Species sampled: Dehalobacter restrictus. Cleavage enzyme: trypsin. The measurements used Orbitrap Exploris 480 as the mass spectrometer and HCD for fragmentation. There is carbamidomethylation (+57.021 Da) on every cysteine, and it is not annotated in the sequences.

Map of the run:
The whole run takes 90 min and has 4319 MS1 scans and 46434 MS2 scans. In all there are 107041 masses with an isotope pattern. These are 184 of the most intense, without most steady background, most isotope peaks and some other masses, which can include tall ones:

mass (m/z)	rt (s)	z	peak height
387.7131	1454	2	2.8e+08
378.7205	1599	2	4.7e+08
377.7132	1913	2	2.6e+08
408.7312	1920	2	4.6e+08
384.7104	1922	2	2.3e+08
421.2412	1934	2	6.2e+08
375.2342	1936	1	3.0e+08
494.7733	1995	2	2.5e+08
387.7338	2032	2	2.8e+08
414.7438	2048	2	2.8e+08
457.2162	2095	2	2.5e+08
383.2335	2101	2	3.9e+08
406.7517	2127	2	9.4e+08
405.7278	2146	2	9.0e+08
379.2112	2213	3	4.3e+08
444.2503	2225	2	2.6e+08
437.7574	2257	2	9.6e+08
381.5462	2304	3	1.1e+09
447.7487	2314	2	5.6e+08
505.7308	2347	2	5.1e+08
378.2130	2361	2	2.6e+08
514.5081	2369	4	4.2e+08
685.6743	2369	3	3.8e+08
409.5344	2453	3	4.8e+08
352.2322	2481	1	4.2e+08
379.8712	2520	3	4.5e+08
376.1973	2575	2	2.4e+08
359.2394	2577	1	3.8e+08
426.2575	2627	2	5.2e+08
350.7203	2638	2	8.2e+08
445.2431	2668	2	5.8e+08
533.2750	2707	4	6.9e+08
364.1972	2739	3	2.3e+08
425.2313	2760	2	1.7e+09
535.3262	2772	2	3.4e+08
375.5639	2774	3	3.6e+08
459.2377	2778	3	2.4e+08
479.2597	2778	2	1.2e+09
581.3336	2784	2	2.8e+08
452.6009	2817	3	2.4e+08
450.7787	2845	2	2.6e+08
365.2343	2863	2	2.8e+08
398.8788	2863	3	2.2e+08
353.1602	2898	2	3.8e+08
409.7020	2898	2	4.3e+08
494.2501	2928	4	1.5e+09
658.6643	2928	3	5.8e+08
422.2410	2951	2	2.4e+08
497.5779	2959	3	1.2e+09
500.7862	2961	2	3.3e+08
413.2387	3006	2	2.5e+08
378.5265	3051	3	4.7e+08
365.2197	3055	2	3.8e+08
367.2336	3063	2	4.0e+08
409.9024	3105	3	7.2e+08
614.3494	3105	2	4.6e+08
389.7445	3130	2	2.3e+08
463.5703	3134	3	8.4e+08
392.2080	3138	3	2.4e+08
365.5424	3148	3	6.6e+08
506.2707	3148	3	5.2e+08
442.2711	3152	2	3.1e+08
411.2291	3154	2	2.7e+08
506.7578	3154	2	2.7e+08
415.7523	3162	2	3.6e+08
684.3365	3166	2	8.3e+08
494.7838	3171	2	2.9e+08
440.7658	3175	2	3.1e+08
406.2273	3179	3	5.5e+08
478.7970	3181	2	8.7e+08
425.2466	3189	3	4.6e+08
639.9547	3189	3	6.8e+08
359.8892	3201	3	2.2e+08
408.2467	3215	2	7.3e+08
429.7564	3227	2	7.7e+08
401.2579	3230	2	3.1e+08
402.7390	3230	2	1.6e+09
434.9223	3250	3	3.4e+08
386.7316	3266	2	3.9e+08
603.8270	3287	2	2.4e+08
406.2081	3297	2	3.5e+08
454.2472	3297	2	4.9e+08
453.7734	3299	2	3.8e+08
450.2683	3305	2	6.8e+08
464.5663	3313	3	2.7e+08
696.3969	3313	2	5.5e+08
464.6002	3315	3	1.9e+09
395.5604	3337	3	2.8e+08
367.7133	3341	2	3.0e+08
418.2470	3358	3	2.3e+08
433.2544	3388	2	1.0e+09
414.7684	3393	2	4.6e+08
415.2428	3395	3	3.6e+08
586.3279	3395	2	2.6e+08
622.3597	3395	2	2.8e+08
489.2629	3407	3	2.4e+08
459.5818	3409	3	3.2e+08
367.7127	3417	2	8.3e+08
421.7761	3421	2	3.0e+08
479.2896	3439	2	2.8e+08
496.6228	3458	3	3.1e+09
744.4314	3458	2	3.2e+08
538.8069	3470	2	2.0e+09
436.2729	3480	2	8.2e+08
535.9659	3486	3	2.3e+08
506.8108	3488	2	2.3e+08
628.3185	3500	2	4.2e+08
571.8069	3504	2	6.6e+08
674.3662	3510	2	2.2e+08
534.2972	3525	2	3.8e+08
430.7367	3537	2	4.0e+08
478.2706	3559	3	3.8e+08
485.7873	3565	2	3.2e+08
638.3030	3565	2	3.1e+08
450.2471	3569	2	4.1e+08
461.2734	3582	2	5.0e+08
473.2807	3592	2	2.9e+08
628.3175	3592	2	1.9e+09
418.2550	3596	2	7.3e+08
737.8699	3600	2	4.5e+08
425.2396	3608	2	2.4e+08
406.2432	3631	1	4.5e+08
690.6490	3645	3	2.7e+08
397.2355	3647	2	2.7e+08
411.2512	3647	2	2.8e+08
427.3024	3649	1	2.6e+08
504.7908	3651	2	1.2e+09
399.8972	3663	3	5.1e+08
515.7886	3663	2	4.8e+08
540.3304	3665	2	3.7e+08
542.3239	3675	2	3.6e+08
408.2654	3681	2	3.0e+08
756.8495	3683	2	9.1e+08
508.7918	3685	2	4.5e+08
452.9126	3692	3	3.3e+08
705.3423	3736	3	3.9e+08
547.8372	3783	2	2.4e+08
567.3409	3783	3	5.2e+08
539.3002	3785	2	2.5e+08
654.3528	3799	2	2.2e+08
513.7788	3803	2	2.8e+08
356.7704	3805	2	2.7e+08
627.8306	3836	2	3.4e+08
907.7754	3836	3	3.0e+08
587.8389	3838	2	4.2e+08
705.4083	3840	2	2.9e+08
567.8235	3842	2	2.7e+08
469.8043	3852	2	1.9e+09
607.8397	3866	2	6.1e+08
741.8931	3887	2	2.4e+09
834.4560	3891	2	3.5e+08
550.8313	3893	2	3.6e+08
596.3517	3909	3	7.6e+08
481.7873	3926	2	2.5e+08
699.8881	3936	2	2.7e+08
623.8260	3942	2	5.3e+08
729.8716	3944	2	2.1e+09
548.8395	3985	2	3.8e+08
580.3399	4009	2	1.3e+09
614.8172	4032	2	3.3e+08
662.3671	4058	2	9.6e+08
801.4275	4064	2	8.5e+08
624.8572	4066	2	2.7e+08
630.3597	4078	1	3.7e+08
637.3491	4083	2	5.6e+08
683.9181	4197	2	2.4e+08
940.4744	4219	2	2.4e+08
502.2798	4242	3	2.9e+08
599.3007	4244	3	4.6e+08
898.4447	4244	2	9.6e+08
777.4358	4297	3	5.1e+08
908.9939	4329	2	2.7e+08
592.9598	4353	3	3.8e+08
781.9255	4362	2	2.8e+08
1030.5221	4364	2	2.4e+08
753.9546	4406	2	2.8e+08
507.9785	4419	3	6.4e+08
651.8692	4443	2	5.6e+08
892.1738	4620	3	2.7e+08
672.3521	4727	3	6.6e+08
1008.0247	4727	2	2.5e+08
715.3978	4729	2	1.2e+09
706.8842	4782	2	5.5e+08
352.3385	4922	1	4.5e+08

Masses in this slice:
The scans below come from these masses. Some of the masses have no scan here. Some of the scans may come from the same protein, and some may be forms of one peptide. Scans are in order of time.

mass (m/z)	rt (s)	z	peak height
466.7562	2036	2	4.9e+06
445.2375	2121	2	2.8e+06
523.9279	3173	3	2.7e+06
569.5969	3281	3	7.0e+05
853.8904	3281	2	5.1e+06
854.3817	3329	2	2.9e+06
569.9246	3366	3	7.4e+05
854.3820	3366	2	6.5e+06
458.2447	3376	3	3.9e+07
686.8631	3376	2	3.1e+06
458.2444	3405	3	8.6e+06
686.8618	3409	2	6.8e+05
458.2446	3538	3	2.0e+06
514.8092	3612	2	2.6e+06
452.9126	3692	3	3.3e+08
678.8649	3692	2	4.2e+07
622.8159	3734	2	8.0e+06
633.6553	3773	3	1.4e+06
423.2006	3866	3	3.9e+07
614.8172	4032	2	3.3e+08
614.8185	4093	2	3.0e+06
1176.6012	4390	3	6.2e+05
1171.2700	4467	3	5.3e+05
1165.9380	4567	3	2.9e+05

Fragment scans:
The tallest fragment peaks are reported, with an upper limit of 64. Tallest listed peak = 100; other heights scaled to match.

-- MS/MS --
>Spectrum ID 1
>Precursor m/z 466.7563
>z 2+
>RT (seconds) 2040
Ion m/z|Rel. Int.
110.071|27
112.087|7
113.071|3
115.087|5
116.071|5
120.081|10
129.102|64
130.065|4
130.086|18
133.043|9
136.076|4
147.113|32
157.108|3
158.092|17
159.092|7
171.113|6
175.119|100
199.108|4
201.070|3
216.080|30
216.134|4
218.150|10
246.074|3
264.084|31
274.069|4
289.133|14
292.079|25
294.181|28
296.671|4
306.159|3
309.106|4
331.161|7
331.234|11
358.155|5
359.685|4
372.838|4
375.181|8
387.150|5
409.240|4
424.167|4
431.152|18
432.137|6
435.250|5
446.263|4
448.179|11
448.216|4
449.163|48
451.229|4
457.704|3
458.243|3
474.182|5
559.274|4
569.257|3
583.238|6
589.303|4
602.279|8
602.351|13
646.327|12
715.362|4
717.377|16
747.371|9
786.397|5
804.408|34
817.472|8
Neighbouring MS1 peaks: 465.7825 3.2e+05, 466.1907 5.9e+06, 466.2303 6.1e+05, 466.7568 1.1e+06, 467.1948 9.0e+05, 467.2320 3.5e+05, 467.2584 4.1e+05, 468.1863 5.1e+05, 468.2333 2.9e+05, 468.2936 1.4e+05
Peak identities: 147.11 [y1 +K] | 218.15 [y2 +A] | 331.23 [y3 +L] | 446.26 [y4 +D] | 602.35 [y6 +GV] | 717.38 [y7 +N[+0.9840]] | 804.41 [y8 +S] | 216.13 [b2 +KS] | 331.16 [b3 +N[+0.9840]] | 602.28 [b6 +GVD] | 715.36 [b7 +L] | 786.40 [b8 +A] | 129.10 [y1-H2O] | 130.09 [y1-NH3] | 199.11 [b2-NH3] | 458.24 [prec-NH3²⁺] | 387.15 [N[+0.9840]GVD internal]
Sequence: KSN[+0.9840]GVDLAK 99%
Protein: Chaperone protein DnaK (dnaK, A0A857DFR9)

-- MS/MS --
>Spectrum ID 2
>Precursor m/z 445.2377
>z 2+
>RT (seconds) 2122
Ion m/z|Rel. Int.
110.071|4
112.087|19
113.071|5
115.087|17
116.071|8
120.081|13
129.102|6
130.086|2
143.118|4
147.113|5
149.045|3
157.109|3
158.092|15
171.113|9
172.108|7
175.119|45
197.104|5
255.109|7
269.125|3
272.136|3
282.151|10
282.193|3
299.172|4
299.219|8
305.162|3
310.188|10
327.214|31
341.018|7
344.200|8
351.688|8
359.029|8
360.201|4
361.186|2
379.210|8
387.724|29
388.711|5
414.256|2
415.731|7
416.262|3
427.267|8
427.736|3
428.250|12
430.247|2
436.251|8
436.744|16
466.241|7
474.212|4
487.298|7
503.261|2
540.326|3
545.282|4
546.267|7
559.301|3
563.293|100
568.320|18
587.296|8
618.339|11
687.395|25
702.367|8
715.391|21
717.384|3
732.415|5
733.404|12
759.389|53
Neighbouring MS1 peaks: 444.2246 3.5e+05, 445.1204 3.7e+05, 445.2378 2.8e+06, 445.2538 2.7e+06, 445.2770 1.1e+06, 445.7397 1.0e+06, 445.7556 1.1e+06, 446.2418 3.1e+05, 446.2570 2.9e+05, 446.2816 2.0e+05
Peak identities: 175.12 [y1 +R] | 416.26 [y3 +LQ] | 487.30 [y4 +A] | 618.34 [y5 +M] | 387.72 [y6²⁺ +R] | 272.14 [b2 +DR] | 474.21 [b4 +MA] | 587.30 [b5 +L] | 157.11 [y1-H2O] | 158.09 [y1-NH3] | 379.21 [y6-NH3²⁺] | 255.11 [b2-NH3] | 559.30 [a5] | 112.09 [immonium R-NH3]
Sequence: DRMALQR 99%
Protein: Chaperone protein DnaK (dnaK, A0A857DFR9)

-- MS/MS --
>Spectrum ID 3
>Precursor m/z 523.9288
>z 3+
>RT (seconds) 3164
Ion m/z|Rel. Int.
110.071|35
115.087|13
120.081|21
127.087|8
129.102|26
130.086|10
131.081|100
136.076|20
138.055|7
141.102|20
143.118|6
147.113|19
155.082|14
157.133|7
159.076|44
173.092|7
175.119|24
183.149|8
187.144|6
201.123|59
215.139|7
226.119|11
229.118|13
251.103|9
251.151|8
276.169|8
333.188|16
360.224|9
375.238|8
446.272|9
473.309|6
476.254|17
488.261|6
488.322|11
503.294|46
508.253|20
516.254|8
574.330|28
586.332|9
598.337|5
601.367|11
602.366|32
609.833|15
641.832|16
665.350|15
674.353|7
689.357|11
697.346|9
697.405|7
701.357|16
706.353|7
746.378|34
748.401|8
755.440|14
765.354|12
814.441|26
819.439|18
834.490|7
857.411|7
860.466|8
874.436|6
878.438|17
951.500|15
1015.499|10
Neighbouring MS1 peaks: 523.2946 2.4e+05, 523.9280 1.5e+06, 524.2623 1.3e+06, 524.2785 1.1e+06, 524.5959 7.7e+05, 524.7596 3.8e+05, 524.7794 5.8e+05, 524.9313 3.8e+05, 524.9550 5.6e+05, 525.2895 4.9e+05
Peak identities: 175.12 [y1 +R] | 276.17 [y2 +T] | 503.29 [y4 +NI] | 765.35 [y6 +DM[+15.9949]] | 878.44 [y7 +L] | 1015.50 [y8 +H] | 508.25 [y8²⁺] | 641.83 [y11²⁺ +GPL] | 706.35 [y12²⁺ +E] | 159.08 [b2 +SA] | 586.33 [y5-CH4SO] | 701.36 [y6-CH4SO] | 814.44 [y7-CH4SO] | 951.50 [y8-CH4SO] | 476.25 [y8-CH4SO²⁺] | 609.83 [y11-CH4SO²⁺] | 674.35 [y12-CH4SO²⁺] | 697.35 [y12-H2O²⁺] | 131.08 [a2] | 110.07 [immonium H]
Sequence: SAEGPLHLDM[+15.9949]NITR 99%
Protein: Chaperone protein DnaK (dnaK, A0A857DFR9)

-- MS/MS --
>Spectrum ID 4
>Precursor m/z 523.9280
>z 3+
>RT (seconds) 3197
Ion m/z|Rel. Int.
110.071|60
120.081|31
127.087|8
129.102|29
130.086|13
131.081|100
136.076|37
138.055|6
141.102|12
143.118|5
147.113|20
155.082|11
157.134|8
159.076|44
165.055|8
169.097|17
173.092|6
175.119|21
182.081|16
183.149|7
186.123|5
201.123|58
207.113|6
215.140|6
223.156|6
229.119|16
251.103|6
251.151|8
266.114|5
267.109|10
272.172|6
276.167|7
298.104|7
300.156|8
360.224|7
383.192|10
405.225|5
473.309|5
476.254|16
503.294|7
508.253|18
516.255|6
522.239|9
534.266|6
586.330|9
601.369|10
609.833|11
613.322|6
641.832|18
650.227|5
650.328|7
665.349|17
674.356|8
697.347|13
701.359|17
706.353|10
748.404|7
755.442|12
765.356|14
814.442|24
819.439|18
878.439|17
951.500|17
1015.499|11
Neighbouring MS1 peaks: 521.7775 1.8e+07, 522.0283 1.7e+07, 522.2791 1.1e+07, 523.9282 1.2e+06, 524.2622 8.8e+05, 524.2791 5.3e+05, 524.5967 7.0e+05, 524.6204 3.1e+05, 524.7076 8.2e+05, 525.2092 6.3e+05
The same precursor as scan 3. The peaks in common include scan 3's y2, y4, y6, y7, y8, y8²⁺, y11²⁺ and y12²⁺.
Peak identities: 175.12 [y1 +R] | 276.17 [y2 +T] | 503.29 [y4 +NI] | 650.33 [y5 +M[+15.9949]] | 765.36 [y6 +D] | 878.44 [y7 +L] | 1015.50 [y8 +H] | 508.25 [y8²⁺] | 613.32 [y10²⁺ +PL] | 641.83 [y11²⁺ +G] | 706.35 [y12²⁺ +E] | 159.08 [b2 +SA] | 186.12 [y3-H2O²⁺] | 586.33 [y5-CH4SO] | 701.36 [y6-CH4SO] | 814.44 [y7-CH4SO] | 951.50 [y8-CH4SO] | 476.25 [y8-CH4SO²⁺] | 609.83 [y11-CH4SO²⁺] | 674.36 [y12-CH4SO²⁺] | 697.35 [y12-H2O²⁺] | 131.08 [a2] | 405.23 [GPLH internal] | 110.07 [immonium H]
Sequence: SAEGPLHLDM[+15.9949]NITR 99%
Protein: Chaperone protein DnaK (dnaK, A0A857DFR9)

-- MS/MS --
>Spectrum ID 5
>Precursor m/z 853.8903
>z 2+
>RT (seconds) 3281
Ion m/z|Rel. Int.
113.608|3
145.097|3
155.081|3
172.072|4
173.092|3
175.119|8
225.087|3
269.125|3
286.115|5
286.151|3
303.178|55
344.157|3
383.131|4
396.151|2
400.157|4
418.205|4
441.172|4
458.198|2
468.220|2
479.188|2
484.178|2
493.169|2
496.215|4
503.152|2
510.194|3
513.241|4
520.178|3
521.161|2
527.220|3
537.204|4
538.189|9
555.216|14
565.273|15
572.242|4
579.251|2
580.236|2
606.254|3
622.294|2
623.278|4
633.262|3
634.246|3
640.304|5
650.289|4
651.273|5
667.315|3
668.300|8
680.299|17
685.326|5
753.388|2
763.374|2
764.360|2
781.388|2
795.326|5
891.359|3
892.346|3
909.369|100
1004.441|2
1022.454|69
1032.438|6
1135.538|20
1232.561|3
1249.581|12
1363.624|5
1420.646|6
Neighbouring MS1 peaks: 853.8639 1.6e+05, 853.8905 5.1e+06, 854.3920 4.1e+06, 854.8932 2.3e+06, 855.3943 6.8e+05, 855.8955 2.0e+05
Peak identities: 175.12 [y1 +R] | 303.18 [y2 +Q] | 418.21 [y3 +D] | 565.27 [y4 +F] | 680.30 [y5 +D] | 795.33 [y6 +D] | 909.37 [y8 +GG] | 1022.45 [y9 +L] | 1135.54 [y10 +L] | 1249.58 [y11 +N] | 1363.62 [y12 +N] | 1420.65 [y13 +G] | 173.09 [b2 +AT] | 344.16 [b4 +NG] | 458.20 [b5 +N] | 572.24 [b6 +N] | 685.33 [b7 +L] | 286.15 [y2-NH3] | 891.36 [y8-H2O] | 892.35 [y8-NH3] | 1004.44 [y9-H2O] | 1232.56 [y11-NH3] | 155.08 [b2-H2O] | 269.13 [b3-H2O] | 441.17 [b5-NH3] | 555.22 [b6-NH3] | 667.32 [b7-H2O] | 668.30 [b7-NH3] | 781.39 [b8-NH3] | 145.10 [a2] | 172.07 [NG internal] | 286.12 [NGN internal] | 400.16 [NGNN internal]
Sequence: ATNGNNLLGGDDFDQR 99%
Protein: Chaperone protein DnaK (dnaK, A0A857DFR9)

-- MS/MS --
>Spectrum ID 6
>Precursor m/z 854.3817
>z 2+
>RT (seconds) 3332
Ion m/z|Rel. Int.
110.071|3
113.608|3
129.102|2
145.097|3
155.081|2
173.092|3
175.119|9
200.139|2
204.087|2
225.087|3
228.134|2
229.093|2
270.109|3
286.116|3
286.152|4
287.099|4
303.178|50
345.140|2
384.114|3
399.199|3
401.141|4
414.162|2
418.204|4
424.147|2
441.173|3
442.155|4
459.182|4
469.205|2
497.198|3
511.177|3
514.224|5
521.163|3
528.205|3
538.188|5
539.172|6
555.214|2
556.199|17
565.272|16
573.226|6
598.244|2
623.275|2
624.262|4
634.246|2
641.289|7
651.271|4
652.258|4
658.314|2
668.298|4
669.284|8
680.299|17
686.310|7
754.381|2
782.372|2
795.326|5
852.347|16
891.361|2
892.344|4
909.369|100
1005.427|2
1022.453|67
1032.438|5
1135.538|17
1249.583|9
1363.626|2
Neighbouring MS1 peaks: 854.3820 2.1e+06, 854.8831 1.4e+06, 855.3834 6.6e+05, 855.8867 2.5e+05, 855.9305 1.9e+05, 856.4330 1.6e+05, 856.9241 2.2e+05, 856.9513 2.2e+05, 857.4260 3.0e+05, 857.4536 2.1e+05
Against scan 5, this peptide measures about 0.98 Da heavier. The peaks in common include scan 5's y4, y5, y6, y8, y9, y10, y11 and y12. Shifted by that mass: that scan's b4 to 345.14, b5 to 459.18, b6 to 573.23, b7 to 686.31.
Peak identities: 175.12 [y1 +R] | 303.18 [y2 +Q] | 418.20 [y3 +D] | 565.27 [y4 +F] | 680.30 [y5 +D] | 795.33 [y6 +D] | 852.35 [y7 +G] | 909.37 [y8 +G] | 1022.45 [y9 +L] | 1135.54 [y10 +L] | 1249.58 [y11 +N] | 1363.63 [y12 +N] | 173.09 [b2 +AT] | 345.14 [b4 +N[+0.9840]G] | 459.18 [b5 +N] | 573.23 [b6 +N] | 686.31 [b7 +L] | 286.15 [y2-NH3] | 891.36 [y8-H2O] | 892.34 [y8-NH3] | 1005.43 [y9-NH3] | 155.08 [b2-H2O] | 270.11 [b3-H2O] | 441.17 [b5-H2O] | 442.16 [b5-NH3] | 555.21 [b6-H2O] | 556.20 [b6-NH3] | 668.30 [b7-H2O] | 669.28 [b7-NH3] | 782.37 [b8-NH3] | 145.10 [a2] | 658.31 [a7] | 200.14 [NL-CO internal] | 228.13 [NL internal] | 229.09 [NN internal] | 286.12 [GNN internal] | 287.10 [N[+0.9840]GN internal] | 399.20 [GNNL internal] | 401.14 [N[+0.9840]GNN internal]
Sequence: ATN[+0.9840]GNNLLGGDDFDQR 98%
Protein: Chaperone protein DnaK (dnaK, A0A857DFR9)

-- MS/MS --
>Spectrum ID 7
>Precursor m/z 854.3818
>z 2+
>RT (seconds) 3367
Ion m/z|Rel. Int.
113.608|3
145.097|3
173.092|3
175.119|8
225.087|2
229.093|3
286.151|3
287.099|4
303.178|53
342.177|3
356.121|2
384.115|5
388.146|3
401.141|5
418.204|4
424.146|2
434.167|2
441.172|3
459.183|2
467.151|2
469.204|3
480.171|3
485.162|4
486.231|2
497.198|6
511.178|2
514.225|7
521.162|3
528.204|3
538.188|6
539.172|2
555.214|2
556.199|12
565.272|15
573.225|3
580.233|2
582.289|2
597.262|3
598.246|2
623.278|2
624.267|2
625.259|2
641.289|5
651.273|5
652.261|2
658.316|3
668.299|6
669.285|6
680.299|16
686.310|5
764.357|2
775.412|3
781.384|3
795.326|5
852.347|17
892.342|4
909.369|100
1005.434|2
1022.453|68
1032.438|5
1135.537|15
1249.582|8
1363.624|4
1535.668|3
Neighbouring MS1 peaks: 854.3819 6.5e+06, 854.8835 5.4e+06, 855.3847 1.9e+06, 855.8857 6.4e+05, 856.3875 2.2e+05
Same precursor as scan 6. Recurring here: that scan's y5, y6, y7, y8, y9, y10, y11 and y12.
Peak identities: 175.12 [y1 +R] | 303.18 [y2 +Q] | 418.20 [y3 +D] | 565.27 [y4 +F] | 680.30 [y5 +D] | 795.33 [y6 +D] | 852.35 [y7 +G] | 909.37 [y8 +G] | 1022.45 [y9 +L] | 1135.54 [y10 +L] | 1249.58 [y11 +N] | 1363.62 [y12 +N] | 1535.67 [y14 +N[+0.9840]G] | 173.09 [b2 +AT] | 459.18 [b5 +N[+0.9840]GN] | 573.23 [b6 +N] | 686.31 [b7 +L] | 286.15 [y2-NH3] | 892.34 [y8-NH3] | 1005.43 [y9-NH3] | 441.17 [b5-H2O] | 555.21 [b6-H2O] | 556.20 [b6-NH3] | 668.30 [b7-H2O] | 669.29 [b7-NH3] | 781.38 [b8-H2O] | 145.10 [a2] | 658.32 [a7] | 229.09 [NN internal] | 287.10 [N[+0.9840]GN internal] | 342.18 [NNL internal] | 388.15 [TN[+0.9840]GN internal] | 401.14 [N[+0.9840]GNN internal]
Sequence: ATN[+0.9840]GNNLLGGDDFDQR 98%
Protein: Chaperone protein DnaK (dnaK, A0A857DFR9)

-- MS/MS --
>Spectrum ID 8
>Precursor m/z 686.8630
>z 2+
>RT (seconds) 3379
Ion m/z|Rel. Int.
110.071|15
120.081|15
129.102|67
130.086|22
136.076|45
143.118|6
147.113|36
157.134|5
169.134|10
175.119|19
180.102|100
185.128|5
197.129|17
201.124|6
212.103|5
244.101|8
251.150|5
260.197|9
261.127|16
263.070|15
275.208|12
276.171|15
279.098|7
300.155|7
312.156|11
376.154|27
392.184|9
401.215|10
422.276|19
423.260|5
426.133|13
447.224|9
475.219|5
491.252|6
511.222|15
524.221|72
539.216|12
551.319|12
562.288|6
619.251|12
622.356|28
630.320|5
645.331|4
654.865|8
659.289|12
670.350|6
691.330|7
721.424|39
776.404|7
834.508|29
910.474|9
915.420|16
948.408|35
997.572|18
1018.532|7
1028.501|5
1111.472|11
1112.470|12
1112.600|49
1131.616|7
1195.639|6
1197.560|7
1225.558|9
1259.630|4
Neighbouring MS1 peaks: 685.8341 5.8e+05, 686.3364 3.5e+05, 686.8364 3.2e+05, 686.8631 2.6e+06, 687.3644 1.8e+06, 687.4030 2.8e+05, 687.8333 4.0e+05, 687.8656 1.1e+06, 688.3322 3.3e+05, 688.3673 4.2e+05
Peak identities: 147.11 [y1 +K] | 275.21 [y2 +K] | 422.28 [y3 +F] | 551.32 [y4 +E] | 622.36 [y5 +A] | 721.42 [y6 +V] | 834.51 [y7 +I] | 997.57 [y8 +Y] | 1112.60 [y9 +D] | 1259.63 [y10 +M[+15.9949]] | 630.32 [y10²⁺] | 261.13 [b2 +LM[+15.9949]] | 376.15 [b3 +D] | 539.22 [b4 +Y] | 129.10 [y1-H2O] | 130.09 [y1-NH3] | 1195.64 [y10-CH4SO] | 197.13 [b2-CH4SO] | 312.16 [b3-CH4SO] | 475.22 [b4-CH4SO] | 511.22 [a4] | 654.87 [prec-CH4SO²⁺] | 300.16 [VAE internal] | 392.18 [DYI internal] | 426.13 [M[+15.9949]DY internal] | 447.22 [VAEF internal] | 491.25 [DYIV internal] | 120.08 [immonium F] | 136.08 [immonium Y]
Sequence: LM[+15.9949]DYIVAEFKK 99%
Protein: Chaperone protein DnaK (dnaK, A0A857DFR9)

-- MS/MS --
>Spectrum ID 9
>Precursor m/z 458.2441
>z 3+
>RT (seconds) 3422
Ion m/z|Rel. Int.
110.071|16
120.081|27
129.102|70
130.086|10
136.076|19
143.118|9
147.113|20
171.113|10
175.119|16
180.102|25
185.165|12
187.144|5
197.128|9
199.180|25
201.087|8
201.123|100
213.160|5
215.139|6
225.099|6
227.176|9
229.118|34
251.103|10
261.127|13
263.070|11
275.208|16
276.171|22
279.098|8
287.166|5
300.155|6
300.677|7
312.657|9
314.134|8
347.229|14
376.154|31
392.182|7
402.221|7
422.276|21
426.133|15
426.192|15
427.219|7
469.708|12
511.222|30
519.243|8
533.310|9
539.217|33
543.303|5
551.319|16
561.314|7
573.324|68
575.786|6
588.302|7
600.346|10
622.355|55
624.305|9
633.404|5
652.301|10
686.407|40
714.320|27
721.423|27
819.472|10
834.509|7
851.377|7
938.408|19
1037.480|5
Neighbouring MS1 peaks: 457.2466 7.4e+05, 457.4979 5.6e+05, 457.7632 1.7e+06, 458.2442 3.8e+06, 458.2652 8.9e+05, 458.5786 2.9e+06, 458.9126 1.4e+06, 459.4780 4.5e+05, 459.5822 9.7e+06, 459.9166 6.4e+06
The same neutral mass as scan 8, at another charge. The peaks in common include that scan's b4, y1, y2, y3, y4, y5, y6 and y7.
Peak identities: 147.11 [y1 +K] | 275.21 [y2 +K] | 422.28 [y3 +F] | 551.32 [y4 +E] | 622.36 [y5 +A] | 721.42 [y6 +V] | 834.51 [y7 +I] | 261.13 [b2 +LM[+15.9949]] | 376.15 [b3 +D] | 539.22 [b4 +Y] | 652.30 [b5 +I] | 129.10 [y1-H2O] | 130.09 [y1-NH3] | 533.31 [y4-H2O] | 197.13 [b2-CH4SO] | 588.30 [b5-CH4SO] | 511.22 [a4] | 624.31 [a5] | 300.16 [VAE internal] | 392.18 [DYI internal] | 426.13 [M[+15.9949]DY internal] | 120.08 [immonium F] | 136.08 [immonium Y]
Sequence: LM[+15.9949]DYIVAEFKK 99%
Protein: Chaperone protein DnaK (dnaK, A0A857DFR9)

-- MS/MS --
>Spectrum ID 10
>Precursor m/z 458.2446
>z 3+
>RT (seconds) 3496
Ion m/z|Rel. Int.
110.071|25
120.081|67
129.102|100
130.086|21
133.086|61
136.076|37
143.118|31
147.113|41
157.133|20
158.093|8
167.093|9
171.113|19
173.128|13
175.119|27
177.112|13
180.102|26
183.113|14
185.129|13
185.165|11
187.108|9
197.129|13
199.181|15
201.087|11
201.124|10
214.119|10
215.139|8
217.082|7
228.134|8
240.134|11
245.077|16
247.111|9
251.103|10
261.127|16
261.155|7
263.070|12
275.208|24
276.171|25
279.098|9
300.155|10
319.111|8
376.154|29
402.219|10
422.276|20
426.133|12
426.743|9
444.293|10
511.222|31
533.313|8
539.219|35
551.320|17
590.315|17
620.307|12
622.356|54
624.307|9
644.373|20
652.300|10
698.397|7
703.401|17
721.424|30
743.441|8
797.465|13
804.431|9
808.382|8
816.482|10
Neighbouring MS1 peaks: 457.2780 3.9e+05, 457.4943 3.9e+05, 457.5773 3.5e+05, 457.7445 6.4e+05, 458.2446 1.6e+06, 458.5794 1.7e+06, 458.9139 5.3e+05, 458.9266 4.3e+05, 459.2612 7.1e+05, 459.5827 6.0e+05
The same neutral mass as scan 8, at another charge, but 2 min later. Shared peaks include that scan's b3, b4, y1, y2, y3, y4, y5 and y6.
Peak identities: 147.11 [y1 +K] | 275.21 [y2 +K] | 422.28 [y3 +F] | 551.32 [y4 +E] | 622.36 [y5 +A] | 721.42 [y6 +V] | 261.13 [b2 +LM[+15.9949]] | 376.15 [b3 +D] | 539.22 [b4 +Y] | 652.30 [b5 +I] | 129.10 [y1-H2O] | 130.09 [y1-NH3] | 533.31 [y4-H2O] | 197.13 [b2-CH4SO] | 511.22 [a4] | 624.31 [a5] | 300.16 [VAE internal] | 426.13 [M[+15.9949]DY internal] | 120.08 [immonium F] | 136.08 [immonium Y]
Sequence: LM[+15.9949]DYIVAEFKK 99%
Protein: Chaperone protein DnaK (dnaK, A0A857DFR9)

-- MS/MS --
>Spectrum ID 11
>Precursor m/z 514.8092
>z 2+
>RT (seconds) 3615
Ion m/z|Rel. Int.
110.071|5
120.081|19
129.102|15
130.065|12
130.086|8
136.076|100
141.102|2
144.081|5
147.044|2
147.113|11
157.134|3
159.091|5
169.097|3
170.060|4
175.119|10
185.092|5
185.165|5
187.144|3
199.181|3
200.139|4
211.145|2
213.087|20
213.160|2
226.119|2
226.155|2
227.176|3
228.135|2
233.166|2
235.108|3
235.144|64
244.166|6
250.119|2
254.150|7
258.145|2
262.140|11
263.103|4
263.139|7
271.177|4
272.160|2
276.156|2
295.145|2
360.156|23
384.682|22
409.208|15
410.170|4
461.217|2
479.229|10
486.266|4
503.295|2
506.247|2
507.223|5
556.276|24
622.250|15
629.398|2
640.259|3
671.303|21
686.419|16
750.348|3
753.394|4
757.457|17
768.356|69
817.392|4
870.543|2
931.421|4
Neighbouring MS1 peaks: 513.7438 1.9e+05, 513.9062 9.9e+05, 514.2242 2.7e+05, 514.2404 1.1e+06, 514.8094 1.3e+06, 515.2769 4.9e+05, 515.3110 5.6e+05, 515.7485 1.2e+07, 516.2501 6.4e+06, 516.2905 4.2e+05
Peak identities: 175.12 [y1 +R] | 629.40 [y5] | 686.42 [y6 +G] | 757.46 [y7 +A] | 870.54 [y8 +I] | 272.16 [b3 +GTI] | 271.18 [y2-NH3] | 254.15 [b3-H2O] | 244.17 [a3]
Sequence: GTIAGLEVLR 85%; something else 15%
Protein: Chaperone protein DnaK (dnaK, A0A857DFR9)

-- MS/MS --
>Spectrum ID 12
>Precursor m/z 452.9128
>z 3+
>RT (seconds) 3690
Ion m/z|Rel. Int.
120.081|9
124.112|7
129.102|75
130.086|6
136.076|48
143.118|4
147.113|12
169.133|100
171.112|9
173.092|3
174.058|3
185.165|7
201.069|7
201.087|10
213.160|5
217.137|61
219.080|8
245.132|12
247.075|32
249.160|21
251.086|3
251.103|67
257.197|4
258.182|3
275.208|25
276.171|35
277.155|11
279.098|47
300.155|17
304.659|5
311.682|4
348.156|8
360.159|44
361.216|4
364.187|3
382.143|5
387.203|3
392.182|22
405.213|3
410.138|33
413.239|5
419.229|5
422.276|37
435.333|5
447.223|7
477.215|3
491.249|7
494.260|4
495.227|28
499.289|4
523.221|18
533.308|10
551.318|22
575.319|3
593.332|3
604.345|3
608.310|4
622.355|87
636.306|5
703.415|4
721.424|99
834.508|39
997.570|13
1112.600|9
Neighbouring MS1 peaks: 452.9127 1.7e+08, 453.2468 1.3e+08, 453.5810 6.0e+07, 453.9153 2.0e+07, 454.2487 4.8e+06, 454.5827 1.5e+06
Compared with scan 9, the neutral mass is about 15.99 Da lighter. The peaks in common include that scan's y1, y2, y3, y4, y5, y6 and y7. Moved by the same mass: scan 9's b2 to 245.13, b3 to 360.16, b4 to 523.22, b5 to 636.31.
Peak identities: 147.11 [y1 +K] | 275.21 [y2 +K] | 422.28 [y3 +F] | 551.32 [y4 +E] | 622.36 [y5 +A] | 311.68 [y5²⁺] | 721.42 [y6 +V] | 361.22 [y6²⁺] | 834.51 [y7 +I] | 997.57 [y8 +Y] | 499.29 [y8²⁺] | 1112.60 [y9 +D] | 245.13 [b2 +LM] | 360.16 [b3 +D] | 523.22 [b4 +Y] | 636.31 [b5 +I] | 129.10 [y1-H2O] | 130.09 [y1-NH3] | 257.20 [y2-H2O] | 258.18 [y2-NH3] | 533.31 [y4-H2O] | 604.35 [y5-H2O] | 703.42 [y6-H2O] | 217.14 [a2] | 495.23 [a4] | 608.31 [a5] | 143.12 [VA-CO internal] | 171.11 [VA internal] | 173.09 [AE-CO internal] | 185.17 [IV-CO internal] | 201.09 [AE internal] | 213.16 [IV internal] | 219.08 [MD-CO internal] | 247.08 [MD internal] | 249.16 [YI-CO internal] | 251.10 [DY-CO internal] | 276.17 [FK internal] | 277.16 [YI internal] | 279.10 [DY internal] | 300.16 [VAE internal] | 348.16 [AEF internal] | 387.20 [EFK-H2O internal] | 392.18 [DYI internal] | 405.21 [EFK internal] | 410.14 [MDY internal] | 413.24 [IVAE internal] | 447.22 [VAEF internal] | 491.25 [DYIV internal] | 120.08 [immonium F] | 136.08 [immonium Y]
Sequence: LMDYIVAEFKK 99%
Protein: Chaperone protein DnaK (dnaK, A0A857DFR9)

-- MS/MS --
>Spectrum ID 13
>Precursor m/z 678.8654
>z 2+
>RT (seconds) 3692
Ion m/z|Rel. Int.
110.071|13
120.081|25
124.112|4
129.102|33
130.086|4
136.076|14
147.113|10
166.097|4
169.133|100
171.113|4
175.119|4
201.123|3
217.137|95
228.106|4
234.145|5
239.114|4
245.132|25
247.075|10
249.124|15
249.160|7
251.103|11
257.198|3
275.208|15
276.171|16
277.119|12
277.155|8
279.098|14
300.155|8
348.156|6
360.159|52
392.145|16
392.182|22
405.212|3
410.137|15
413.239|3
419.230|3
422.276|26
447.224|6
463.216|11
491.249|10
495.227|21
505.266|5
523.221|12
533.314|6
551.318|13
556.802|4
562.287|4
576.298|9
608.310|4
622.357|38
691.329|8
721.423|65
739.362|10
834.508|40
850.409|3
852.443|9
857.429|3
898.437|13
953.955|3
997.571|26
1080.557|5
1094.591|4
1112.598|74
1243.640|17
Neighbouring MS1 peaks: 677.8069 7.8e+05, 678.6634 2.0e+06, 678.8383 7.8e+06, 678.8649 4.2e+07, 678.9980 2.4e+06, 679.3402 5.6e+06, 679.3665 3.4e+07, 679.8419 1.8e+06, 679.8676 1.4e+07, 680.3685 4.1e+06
The same neutral mass as scan 12, at another charge and at about the same time. Recurring here: that scan's y2, y3, y4, y5, y6, y7, y8 and y9.
Peak identities: 147.11 [y1 +K] | 275.21 [y2 +K] | 422.28 [y3 +F] | 551.32 [y4 +E] | 622.36 [y5 +A] | 721.42 [y6 +V] | 834.51 [y7 +I] | 997.57 [y8 +Y] | 1112.60 [y9 +D] | 556.80 [y9²⁺] | 1243.64 [y10 +M] | 245.13 [b2 +LM] | 360.16 [b3 +D] | 523.22 [b4 +Y] | 129.10 [y1-H2O] | 130.09 [y1-NH3] | 257.20 [y2-H2O] | 1094.59 [y9-H2O] | 217.14 [a2] | 495.23 [a4] | 171.11 [VA internal] | 247.08 [MD internal] | 249.12 [EF-CO internal] | 249.16 [YI-CO internal] | 251.10 [DY-CO internal] | 276.17 [FK internal] | 277.12 [EF internal] | 277.16 [YI internal] | 279.10 [DY internal] | 300.16 [VAE internal] | 348.16 [AEF internal] | 392.18 [DYI internal] | 405.21 [EFK internal] | 410.14 [MDY internal] | 413.24 [IVAE internal] | 447.22 [VAEF internal] | 491.25 [DYIV internal] | 120.08 [immonium F] | 136.08 [immonium Y]
Sequence: LMDYIVAEFKK 99%
Protein: Chaperone protein DnaK (dnaK, A0A857DFR9)

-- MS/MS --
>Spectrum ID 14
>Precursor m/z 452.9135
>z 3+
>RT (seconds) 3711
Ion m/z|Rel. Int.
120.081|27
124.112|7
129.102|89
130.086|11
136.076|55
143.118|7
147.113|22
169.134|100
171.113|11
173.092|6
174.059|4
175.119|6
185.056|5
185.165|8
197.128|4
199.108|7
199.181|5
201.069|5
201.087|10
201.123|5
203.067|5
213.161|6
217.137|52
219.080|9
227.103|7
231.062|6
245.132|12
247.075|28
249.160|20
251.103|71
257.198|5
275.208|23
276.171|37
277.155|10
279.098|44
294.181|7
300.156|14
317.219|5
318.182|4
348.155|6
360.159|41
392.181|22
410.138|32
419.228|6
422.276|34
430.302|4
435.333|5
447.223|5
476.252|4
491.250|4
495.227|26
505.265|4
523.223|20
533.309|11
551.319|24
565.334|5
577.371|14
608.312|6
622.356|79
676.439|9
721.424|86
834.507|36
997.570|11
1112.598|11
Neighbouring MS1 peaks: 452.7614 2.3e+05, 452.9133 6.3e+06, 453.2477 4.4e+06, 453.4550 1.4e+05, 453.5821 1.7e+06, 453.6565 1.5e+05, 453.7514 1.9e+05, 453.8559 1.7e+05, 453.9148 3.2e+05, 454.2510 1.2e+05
The same precursor as scan 12 and at about the same time. The peaks in common include that scan's y2, y3, y4, y5, y6, y7, y8 and y9.
Peak identities: 147.11 [y1 +K] | 275.21 [y2 +K] | 422.28 [y3 +F] | 551.32 [y4 +E] | 622.36 [y5 +A] | 721.42 [y6 +V] | 834.51 [y7 +I] | 997.57 [y8 +Y] | 1112.60 [y9 +D] | 245.13 [b2 +LM] | 360.16 [b3 +D] | 523.22 [b4 +Y] | 129.10 [y1-H2O] | 130.09 [y1-NH3] | 257.20 [y2-H2O] | 533.31 [y4-H2O] | 217.14 [a2] | 495.23 [a4] | 143.12 [VA-CO internal] | 171.11 [VA internal] | 173.09 [AE-CO internal] | 185.17 [IV-CO internal] | 201.09 [AE internal] | 213.16 [IV internal] | 219.08 [MD-CO internal] | 247.08 [MD internal] | 249.16 [YI-CO internal] | 251.10 [DY-CO internal] | 276.17 [FK internal] | 277.16 [YI internal] | 279.10 [DY internal] | 300.16 [VAE internal] | 348.16 [AEF internal] | 392.18 [DYI internal] | 410.14 [MDY internal] | 447.22 [VAEF internal] | 476.25 [AEFK internal] | 491.25 [DYIV internal] | 120.08 [immonium F] | 136.08 [immonium Y]
Sequence: LMDYIVAEFKK 99%
Protein: Chaperone protein DnaK (dnaK, A0A857DFR9)

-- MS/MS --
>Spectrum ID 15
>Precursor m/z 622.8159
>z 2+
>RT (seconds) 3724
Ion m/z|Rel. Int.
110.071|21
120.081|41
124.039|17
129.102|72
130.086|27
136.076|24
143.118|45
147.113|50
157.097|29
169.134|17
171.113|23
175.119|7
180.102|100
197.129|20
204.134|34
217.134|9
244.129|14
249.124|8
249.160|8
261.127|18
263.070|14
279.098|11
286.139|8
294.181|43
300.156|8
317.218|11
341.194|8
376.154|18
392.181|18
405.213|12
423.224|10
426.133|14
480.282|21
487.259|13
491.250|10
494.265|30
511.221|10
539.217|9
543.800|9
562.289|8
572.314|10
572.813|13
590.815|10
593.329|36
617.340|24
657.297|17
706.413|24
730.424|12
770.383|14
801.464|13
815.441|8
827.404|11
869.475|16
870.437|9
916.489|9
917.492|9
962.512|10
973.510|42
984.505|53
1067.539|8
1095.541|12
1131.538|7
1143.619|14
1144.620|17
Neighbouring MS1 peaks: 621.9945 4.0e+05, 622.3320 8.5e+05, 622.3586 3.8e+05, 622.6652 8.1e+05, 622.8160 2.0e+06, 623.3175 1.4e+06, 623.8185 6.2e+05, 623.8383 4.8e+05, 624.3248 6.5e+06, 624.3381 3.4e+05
Compared with scan 9, this peptide measures about 128.09 Da lighter. Recurring here: that scan's b2, b3, b4 and y1. Shifted by that mass: that scan's y3 to 294.18 (y2 here), y4 to 423.22 (y3 here), y5 to 494.27 (y4 here), y6 to 593.33 (y5 here), y7 to 706.41 (y6 here).
Peak identities: 147.11 [y1 +K] | 294.18 [y2 +F] | 423.22 [y3 +E] | 494.27 [y4 +A] | 593.33 [y5 +V] | 706.41 [y6 +I] | 869.48 [y7 +Y] | 984.51 [y8 +D] | 1131.54 [y9 +M[+15.9949]] | 261.13 [b2 +LM[+15.9949]] | 376.15 [b3 +D] | 539.22 [b4 +Y] | 129.10 [y1-H2O] | 130.09 [y1-NH3] | 405.21 [y3-H2O] | 1067.54 [y9-CH4SO] | 197.13 [b2-CH4SO] | 511.22 [a4] | 590.82 [prec-CH4SO²⁺] | 300.16 [VAE internal] | 392.18 [DYI internal] | 426.13 [M[+15.9949]DY internal] | 491.25 [DYIV internal] | 120.08 [immonium F] | 136.08 [immonium Y]
Sequence: LM[+15.9949]DYIVAEFK 99%
Protein: Chaperone protein DnaK (dnaK, A0A857DFR9)

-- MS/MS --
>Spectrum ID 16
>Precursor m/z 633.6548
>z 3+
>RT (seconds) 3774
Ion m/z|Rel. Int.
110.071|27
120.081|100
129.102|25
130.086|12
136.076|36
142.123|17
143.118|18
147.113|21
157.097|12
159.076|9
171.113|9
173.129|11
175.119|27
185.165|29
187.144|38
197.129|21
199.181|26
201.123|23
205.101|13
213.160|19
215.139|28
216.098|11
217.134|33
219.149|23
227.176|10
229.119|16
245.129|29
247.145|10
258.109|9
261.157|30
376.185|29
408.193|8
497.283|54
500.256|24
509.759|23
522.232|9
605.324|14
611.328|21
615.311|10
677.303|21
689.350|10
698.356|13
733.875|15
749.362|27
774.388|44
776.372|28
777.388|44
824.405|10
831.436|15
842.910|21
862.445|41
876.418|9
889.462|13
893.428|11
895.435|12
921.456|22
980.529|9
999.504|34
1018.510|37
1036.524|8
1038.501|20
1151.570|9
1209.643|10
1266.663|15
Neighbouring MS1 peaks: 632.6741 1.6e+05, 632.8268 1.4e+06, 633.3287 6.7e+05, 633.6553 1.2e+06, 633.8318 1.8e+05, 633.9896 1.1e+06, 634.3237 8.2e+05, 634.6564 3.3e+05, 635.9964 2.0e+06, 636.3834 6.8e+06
Peak identities: 175.12 [y1 +R] | 749.36 [y6] | 862.45 [y7 +L] | 999.50 [y8 +H] | 500.26 [y8²⁺] | 1209.64 [y10 +PL] | 605.32 [y10²⁺] | 1266.66 [y11 +G] | 698.36 [y12²⁺ +E] | 733.88 [y13²⁺ +A] | 777.39 [y14²⁺ +S] | 842.91 [y15²⁺ +M] | 893.43 [y16²⁺ +T] | 215.14 [b2 +IT] | 689.35 [y12-H2O²⁺] | 197.13 [b2-H2O] | 187.14 [a2] | 258.11 [AEG internal] | 110.07 [immonium H]
Sequence: ITMSAEGPLHLDMNITR 99%
Protein: Chaperone protein DnaK (dnaK, A0A857DFR9)

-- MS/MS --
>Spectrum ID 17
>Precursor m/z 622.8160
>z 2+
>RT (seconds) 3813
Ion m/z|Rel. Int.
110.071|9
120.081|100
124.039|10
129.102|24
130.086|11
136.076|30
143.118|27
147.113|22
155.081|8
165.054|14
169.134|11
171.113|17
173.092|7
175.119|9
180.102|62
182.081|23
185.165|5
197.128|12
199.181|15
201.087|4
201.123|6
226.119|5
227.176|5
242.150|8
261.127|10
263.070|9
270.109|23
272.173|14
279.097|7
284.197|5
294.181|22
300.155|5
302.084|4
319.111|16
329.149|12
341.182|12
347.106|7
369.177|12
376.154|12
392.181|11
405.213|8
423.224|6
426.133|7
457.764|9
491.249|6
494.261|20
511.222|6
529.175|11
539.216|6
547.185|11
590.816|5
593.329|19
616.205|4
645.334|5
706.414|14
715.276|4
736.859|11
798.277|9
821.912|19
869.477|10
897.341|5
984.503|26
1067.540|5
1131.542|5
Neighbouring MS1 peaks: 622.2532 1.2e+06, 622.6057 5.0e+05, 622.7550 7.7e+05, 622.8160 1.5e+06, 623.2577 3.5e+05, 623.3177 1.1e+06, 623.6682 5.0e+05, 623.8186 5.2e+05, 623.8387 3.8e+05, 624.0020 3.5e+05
Same precursor as scan 15. Recurring here: that scan's y2, y3, y4, y5, y6, y7, y8 and y9.
Peak identities: 147.11 [y1 +K] | 294.18 [y2 +F] | 423.22 [y3 +E] | 494.26 [y4 +A] | 593.33 [y5 +V] | 706.41 [y6 +I] | 869.48 [y7 +Y] | 984.50 [y8 +D] | 1131.54 [y9 +M[+15.9949]] | 261.13 [b2 +LM[+15.9949]] | 376.15 [b3 +D] | 539.22 [b4 +Y] | 129.10 [y1-H2O] | 130.09 [y1-NH3] | 405.21 [y3-H2O] | 1067.54 [y9-CH4SO] | 197.13 [b2-CH4SO] | 511.22 [a4] | 590.82 [prec-CH4SO²⁺] | 284.20 [IVA internal] | 300.16 [VAE internal] | 392.18 [DYI internal] | 426.13 [M[+15.9949]DY internal] | 491.25 [DYIV internal] | 120.08 [immonium F] | 136.08 [immonium Y]
Sequence: LM[+15.9949]DYIVAEFK 99%
Protein: Chaperone protein DnaK (dnaK, A0A857DFR9)

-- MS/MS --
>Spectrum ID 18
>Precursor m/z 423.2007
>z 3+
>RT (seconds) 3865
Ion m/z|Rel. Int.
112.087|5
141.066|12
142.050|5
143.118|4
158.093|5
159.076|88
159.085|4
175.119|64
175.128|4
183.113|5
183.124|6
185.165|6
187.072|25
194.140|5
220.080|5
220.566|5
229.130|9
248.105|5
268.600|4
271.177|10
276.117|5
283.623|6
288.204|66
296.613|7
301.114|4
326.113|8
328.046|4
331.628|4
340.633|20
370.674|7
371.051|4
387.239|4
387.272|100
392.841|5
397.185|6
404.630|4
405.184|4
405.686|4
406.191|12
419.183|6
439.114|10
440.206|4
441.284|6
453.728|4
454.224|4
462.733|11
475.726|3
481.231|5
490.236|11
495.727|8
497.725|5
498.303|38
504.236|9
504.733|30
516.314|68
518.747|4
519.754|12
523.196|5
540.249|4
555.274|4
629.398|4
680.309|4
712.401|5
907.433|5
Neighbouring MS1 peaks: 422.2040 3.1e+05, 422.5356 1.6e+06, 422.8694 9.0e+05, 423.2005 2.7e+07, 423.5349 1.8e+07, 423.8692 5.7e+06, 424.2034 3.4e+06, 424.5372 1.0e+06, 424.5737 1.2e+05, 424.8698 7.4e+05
Peak identities: -
Sequence: unassigned

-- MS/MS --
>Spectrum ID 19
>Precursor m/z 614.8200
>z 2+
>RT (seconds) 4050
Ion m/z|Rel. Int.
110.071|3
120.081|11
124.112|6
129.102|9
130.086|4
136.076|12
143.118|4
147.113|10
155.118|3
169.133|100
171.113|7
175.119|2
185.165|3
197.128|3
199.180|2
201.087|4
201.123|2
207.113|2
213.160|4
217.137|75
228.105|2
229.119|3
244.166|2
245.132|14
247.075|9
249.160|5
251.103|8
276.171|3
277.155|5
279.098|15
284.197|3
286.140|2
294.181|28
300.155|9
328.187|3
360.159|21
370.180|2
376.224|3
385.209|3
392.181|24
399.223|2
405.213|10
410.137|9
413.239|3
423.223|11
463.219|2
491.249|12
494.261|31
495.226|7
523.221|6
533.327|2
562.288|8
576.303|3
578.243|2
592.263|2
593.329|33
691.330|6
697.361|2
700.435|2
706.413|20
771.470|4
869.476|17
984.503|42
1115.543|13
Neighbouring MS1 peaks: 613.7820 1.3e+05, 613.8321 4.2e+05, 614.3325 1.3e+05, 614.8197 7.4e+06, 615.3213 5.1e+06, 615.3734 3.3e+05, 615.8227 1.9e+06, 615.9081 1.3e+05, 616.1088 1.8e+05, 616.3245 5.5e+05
Relative to scan 15, this peptide measures about 15.99 Da lighter. The peaks in common include scan 15's y1, y2, y3, y4, y5, y6, y7 and y8. Moved by the same mass: that scan's b2 to 245.13, b3 to 360.16, b4 to 523.22, y9 to 1115.54.
Peak identities: 147.11 [y1 +K] | 294.18 [y2 +F] | 423.22 [y3 +E] | 494.26 [y4 +A] | 593.33 [y5 +V] | 706.41 [y6 +I] | 869.48 [y7 +Y] | 984.50 [y8 +D] | 1115.54 [y9 +M] | 245.13 [b2 +LM] | 360.16 [b3 +D] | 523.22 [b4 +Y] | 129.10 [y1-H2O] | 130.09 [y1-NH3] | 276.17 [y2-H2O] | 277.16 [y2-NH3] | 405.21 [y3-H2O] | 576.30 [y5-NH3] | 217.14 [a2] | 495.23 [a4] | 143.12 [VA-CO internal] | 171.11 [VA internal] | 185.17 [IV-CO internal] | 201.09 [AE internal] | 213.16 [IV internal] | 247.08 [MD internal] | 251.10 [DY-CO internal] | 279.10 [DY internal] | 284.20 [IVA internal] | 300.16 [VAE internal] | 376.22 [YIV internal] | 392.18 [DYI internal] | 410.14 [MDY internal] | 413.24 [IVAE internal] | 491.25 [DYIV internal] | 120.08 [immonium F] | 136.08 [immonium Y]
Sequence: LMDYIVAEFK 99%
Protein: Chaperone protein DnaK (dnaK, A0A857DFR9)

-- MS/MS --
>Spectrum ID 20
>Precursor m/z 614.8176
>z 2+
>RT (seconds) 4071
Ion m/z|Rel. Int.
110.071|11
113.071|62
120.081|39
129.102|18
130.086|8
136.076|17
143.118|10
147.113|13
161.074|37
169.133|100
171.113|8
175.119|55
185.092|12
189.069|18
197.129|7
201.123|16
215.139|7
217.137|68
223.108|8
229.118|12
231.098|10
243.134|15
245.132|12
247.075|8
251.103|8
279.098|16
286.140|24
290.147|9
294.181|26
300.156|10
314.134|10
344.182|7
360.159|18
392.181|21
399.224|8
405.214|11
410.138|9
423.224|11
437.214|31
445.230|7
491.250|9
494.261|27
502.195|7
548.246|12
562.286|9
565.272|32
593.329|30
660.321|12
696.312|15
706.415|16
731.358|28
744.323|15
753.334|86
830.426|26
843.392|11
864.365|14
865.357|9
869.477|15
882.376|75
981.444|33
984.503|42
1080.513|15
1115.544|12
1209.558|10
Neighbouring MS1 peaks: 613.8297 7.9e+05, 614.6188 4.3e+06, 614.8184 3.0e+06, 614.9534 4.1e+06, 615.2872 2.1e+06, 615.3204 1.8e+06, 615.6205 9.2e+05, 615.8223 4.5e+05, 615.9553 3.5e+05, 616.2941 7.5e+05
Same precursor as scan 19 and at about the same time. Shared peaks include scan 19's y2, y3, y4, y5, y6, y7, y8 and y9.
Peak identities: 147.11 [y1 +K] | 294.18 [y2 +F] | 423.22 [y3 +E] | 494.26 [y4 +A] | 593.33 [y5 +V] | 706.42 [y6 +I] | 869.48 [y7 +Y] | 984.50 [y8 +D] | 1115.54 [y9 +M] | 245.13 [b2 +LM] | 360.16 [b3 +D] | 129.10 [y1-H2O] | 130.09 [y1-NH3] | 405.21 [y3-H2O] | 217.14 [a2] | 300.16 [VAE internal] | 392.18 [DYI internal] | 410.14 [MDY internal] | 491.25 [DYIV internal] | 120.08 [immonium F] | 136.08 [immonium Y]
Sequence: LMDYIVAEFK 99%
Protein: Chaperone protein DnaK (dnaK, A0A857DFR9)
Probable second peptide in the scan: GMTTELEVVEGMQFDR/3 at m/z 614.62, with 175.12 [y1] | 189.07 [b2] | 290.15 [y2] | 437.21 [y3] | 565.27 [y4] | 696.31 [y5] | 753.33 [y6] | 882.38 [y7] | 981.44 [y8] | 1080.51 [y9] | 1209.56 [y10]

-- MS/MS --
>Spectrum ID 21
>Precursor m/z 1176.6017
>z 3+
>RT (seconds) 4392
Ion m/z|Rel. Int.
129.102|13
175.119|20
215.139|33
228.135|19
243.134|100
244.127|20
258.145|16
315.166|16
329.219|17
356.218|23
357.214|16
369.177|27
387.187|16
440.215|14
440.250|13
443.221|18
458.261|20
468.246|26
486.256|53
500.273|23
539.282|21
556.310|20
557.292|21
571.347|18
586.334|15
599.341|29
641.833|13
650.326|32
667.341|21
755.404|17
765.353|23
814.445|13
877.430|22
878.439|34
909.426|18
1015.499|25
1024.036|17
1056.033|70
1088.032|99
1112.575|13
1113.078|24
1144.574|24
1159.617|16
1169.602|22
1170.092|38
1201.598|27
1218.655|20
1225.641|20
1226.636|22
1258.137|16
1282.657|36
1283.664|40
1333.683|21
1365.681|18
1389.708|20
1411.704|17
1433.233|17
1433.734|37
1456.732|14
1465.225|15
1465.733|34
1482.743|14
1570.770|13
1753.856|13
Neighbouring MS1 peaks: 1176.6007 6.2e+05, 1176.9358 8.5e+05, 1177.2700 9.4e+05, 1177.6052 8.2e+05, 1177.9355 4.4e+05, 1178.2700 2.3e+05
Compared with scan 3, the neutral mass is about 1958.02 Da heavier. Recurring here: that scan's y1, y6, y7, y8 and y11²⁺.
Peak identities: 175.12 [y1 +R] | 650.33 [y5] | 765.35 [y6 +D] | 878.44 [y7 +L] | 1015.50 [y8 +H] | 1225.64 [y10 +PL] | 1282.66 [y11 +G] | 641.83 [y11²⁺] | 1411.70 [y12 +E] | 1482.74 [y13 +A] | 909.43 [y16²⁺ +TM[+15.9949]S] | 1088.03 [y19²⁺ +PFI] | 1144.57 [y20²⁺ +L] | 1201.60 [y21²⁺ +N] | 1258.14 [y22²⁺ +I] | 1365.68 [y24²⁺ +TN] | 1465.23 [y26²⁺ +AQ] | 243.13 [b2 +IE] | 356.22 [b3 +L] | 500.27 [b5 +SG] | 599.34 [b6 +V] | 586.33 [y5-CH4SO] | 814.45 [y7-CH4SO] | 1218.66 [y11-CH4SO] | 1753.86 [y16-CH4SO] | 877.43 [y16-CH4SO²⁺] | 1056.03 [y19-CH4SO²⁺] | 1112.58 [y20-CH4SO²⁺] | 1169.60 [y21-CH4SO²⁺] | 1333.68 [y24-CH4SO²⁺] | 1433.23 [y26-CH4SO²⁺] | 215.14 [a2] | 571.35 [a6] | 228.14 [NI internal] | 244.13 [SGV internal] | 258.15 [LSG internal] | 315.17 [SGVA internal] | 357.21 [LSGV internal] | 387.19 [ELSG internal] | 1113.08 [y20-CH4SO²⁺+i] | 1226.64 [y10+i] | 1283.66 [y11+i] | 1433.73 [y26-CH4SO²⁺+i] | 1465.73 [y26²⁺+i]
Sequence: IELSGVAQTNINLPFITM[+15.9949]SAEGPLHLDM[+15.9949]NITR 99%
Protein: Chaperone protein DnaK (dnaK, A0A857DFR9)

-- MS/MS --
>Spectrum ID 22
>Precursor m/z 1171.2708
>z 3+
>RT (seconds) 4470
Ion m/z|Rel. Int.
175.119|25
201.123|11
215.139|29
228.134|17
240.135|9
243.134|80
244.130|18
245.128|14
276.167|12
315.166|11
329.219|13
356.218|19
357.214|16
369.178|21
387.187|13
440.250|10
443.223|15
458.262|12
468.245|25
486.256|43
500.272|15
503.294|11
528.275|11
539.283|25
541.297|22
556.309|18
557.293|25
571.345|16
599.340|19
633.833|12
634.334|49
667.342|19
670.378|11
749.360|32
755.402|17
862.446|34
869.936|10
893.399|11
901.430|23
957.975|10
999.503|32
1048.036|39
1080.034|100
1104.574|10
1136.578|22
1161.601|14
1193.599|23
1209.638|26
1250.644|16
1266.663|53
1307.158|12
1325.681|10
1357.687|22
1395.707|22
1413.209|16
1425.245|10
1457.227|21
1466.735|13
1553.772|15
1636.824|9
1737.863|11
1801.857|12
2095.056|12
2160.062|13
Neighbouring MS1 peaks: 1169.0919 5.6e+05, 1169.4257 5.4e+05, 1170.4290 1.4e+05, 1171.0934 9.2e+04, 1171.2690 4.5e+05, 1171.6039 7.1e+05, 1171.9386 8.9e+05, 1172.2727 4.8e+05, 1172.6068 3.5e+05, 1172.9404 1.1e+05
Against scan 21, this peptide measures about 15.99 Da lighter. Shared peaks include scan 21's b2, b3, b5, b6 and y1. Shifted by that mass: that scan's y5 to 634.33, y6 to 749.36, y7 to 862.45, y8 to 999.50, y10 to 1209.64.
Peak identities: 175.12 [y1 +R] | 276.17 [y2 +T] | 503.29 [y4 +NI] | 634.33 [y5 +M] | 749.36 [y6 +D] | 862.45 [y7 +L] | 999.50 [y8 +H] | 1209.64 [y10 +PL] | 1266.66 [y11 +G] | 633.83 [y11²⁺] | 1395.71 [y12 +E] | 1466.74 [y13 +A] | 1553.77 [y14 +S] | 1801.86 [y16 +TM[+15.9949]] | 901.43 [y16²⁺] | 957.98 [y17²⁺ +I] | 1080.03 [y19²⁺ +PF] | 1136.58 [y20²⁺ +L] | 1193.60 [y21²⁺ +N] | 1307.16 [y23²⁺ +NI] | 1357.69 [y24²⁺ +T] | 1457.23 [y26²⁺ +AQ] | 243.13 [b2 +IE] | 356.22 [b3 +L] | 500.27 [b5 +SG] | 599.34 [b6 +V] | 670.38 [b7 +A] | 1325.68 [b25²⁺] | 1737.86 [y16-CH4SO] | 2095.06 [y19-CH4SO] | 1048.04 [y19-CH4SO²⁺] | 1104.57 [y20-CH4SO²⁺] | 1161.60 [y21-CH4SO²⁺] | 1413.21 [y25-NH3²⁺] | 215.14 [a2] | 571.35 [a6] | 201.12 [LS internal] | 228.13 [NI internal] | 244.13 [SGV internal] | 245.13 [PF internal] | 315.17 [SGVA internal] | 357.21 [LSGV internal] | 387.19 [ELSG internal] | 443.22 [TNIN internal]
Sequence: IELSGVAQTNINLPFITM[+15.9949]SAEGPLHLDMNITR 99%
Protein: Chaperone protein DnaK (dnaK, A0A857DFR9)

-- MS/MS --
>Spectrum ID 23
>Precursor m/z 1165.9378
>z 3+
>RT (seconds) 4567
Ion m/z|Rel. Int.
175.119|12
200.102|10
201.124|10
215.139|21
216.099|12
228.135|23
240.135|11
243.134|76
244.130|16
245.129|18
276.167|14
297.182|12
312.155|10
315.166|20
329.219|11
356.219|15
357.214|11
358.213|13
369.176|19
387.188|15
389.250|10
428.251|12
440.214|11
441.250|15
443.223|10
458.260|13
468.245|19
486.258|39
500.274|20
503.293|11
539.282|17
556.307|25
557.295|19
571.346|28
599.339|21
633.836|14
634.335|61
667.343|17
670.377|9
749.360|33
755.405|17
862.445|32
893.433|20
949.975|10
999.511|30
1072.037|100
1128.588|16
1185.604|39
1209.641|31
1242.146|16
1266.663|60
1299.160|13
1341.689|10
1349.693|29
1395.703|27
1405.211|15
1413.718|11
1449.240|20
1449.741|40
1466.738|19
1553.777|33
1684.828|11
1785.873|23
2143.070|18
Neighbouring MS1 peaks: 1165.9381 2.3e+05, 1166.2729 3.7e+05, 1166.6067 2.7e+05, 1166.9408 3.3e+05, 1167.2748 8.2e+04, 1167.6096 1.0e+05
Relative to scan 22, this peptide measures about 16.00 Da lighter. Shared peaks include that scan's y7, y8, y10, y11, y11²⁺, y12, y13 and y14. Moved by the same mass, divided by the ion's charge: scan 22's y16 to 1785.87, y16²⁺ to 893.43, y17²⁺ to 949.98, y19²⁺ to 1072.04, y20²⁺ to 1128.59.
Peak identities: 175.12 [y1 +R] | 276.17 [y2 +T] | 389.25 [y3 +I] | 503.29 [y4 +N] | 634.34 [y5 +M] | 749.36 [y6 +D] | 862.45 [y7 +L] | 999.51 [y8 +H] | 1209.64 [y10 +PL] | 1266.66 [y11 +G] | 633.84 [y11²⁺] | 1395.70 [y12 +E] | 1466.74 [y13 +A] | 1553.78 [y14 +S] | 1684.83 [y15 +M] | 1785.87 [y16 +T] | 893.43 [y16²⁺] | 949.98 [y17²⁺ +I] | 2143.07 [y19 +PF] | 1072.04 [y19²⁺] | 1128.59 [y20²⁺ +L] | 1185.60 [y21²⁺ +N] | 1242.15 [y22²⁺ +I] | 1299.16 [y23²⁺ +N] | 1349.69 [y24²⁺ +T] | 1413.72 [y25²⁺ +Q] | 1449.24 [y26²⁺ +A] | 243.13 [b2 +IE] | 356.22 [b3 +L] | 500.27 [b5 +SG] | 599.34 [b6 +V] | 670.38 [b7 +A] | 1405.21 [y25-NH3²⁺] | 215.14 [a2] | 571.35 [a6] | 200.10 [AQ internal] | 201.12 [LS internal] | 216.10 [TN internal] | 228.14 [NI internal] | 244.13 [SGV internal] | 245.13 [PF internal] | 315.17 [SGVA internal] | 357.21 [LSGV internal] | 358.21 [LPF internal] | 387.19 [ELSG internal] | 443.22 [TNIN internal] | 1449.74 [y26²⁺+i]
Sequence: IELSGVAQTNINLPFITMSAEGPLHLDMNITR 99%
Protein: Chaperone protein DnaK (dnaK, A0A857DFR9)

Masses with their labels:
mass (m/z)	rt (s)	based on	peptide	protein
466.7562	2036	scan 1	KSN[+0.9840]GVDLAK	dnaK
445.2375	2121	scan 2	DRMALQR	dnaK
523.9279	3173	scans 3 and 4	SAEGPLHLDM[+15.9949]NITR	dnaK
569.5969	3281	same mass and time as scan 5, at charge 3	ATNGNNLLGGDDFDQR	dnaK
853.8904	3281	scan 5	ATNGNNLLGGDDFDQR	dnaK
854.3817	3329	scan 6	ATN[+0.9840]GNNLLGGDDFDQR	dnaK
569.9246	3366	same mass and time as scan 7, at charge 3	ATN[+0.9840]GNNLLGGDDFDQR	dnaK
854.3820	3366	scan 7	ATN[+0.9840]GNNLLGGDDFDQR	dnaK
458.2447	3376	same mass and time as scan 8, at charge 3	LM[+15.9949]DYIVAEFKK	dnaK
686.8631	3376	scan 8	LM[+15.9949]DYIVAEFKK	dnaK
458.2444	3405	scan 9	LM[+15.9949]DYIVAEFKK	dnaK
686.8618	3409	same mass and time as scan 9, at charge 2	LM[+15.9949]DYIVAEFKK	dnaK
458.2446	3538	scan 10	LM[+15.9949]DYIVAEFKK	dnaK
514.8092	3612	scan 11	GTIAGLEVLR	dnaK
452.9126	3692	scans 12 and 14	LMDYIVAEFKK	dnaK
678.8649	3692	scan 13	LMDYIVAEFKK	dnaK
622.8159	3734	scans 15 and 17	LM[+15.9949]DYIVAEFK	dnaK
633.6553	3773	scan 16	ITMSAEGPLHLDMNITR	dnaK
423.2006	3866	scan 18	unlabelled	-
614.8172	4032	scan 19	LMDYIVAEFK	dnaK
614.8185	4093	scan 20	LMDYIVAEFK	dnaK
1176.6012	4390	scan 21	IELSGVAQTNINLPFITM[+15.9949]SAEGPLHLDM[+15.9949]NITR	dnaK
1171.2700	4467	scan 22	IELSGVAQTNINLPFITM[+15.9949]SAEGPLHLDMNITR	dnaK
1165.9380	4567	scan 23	IELSGVAQTNINLPFITMSAEGPLHLDMNITR	dnaK

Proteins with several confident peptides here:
- Scans 1, 2, 3, 4, 5, 6, 7, 8, 9, 10, 11, 12, 13, 14, 15, 16, 17, 19, 20, 21, 22 and 23: 9 peptides of Chaperone protein DnaK (dnaK, A0A857DFR9). These scans cover residues 134-143, 191-232 and 242-273 of its 619 residues.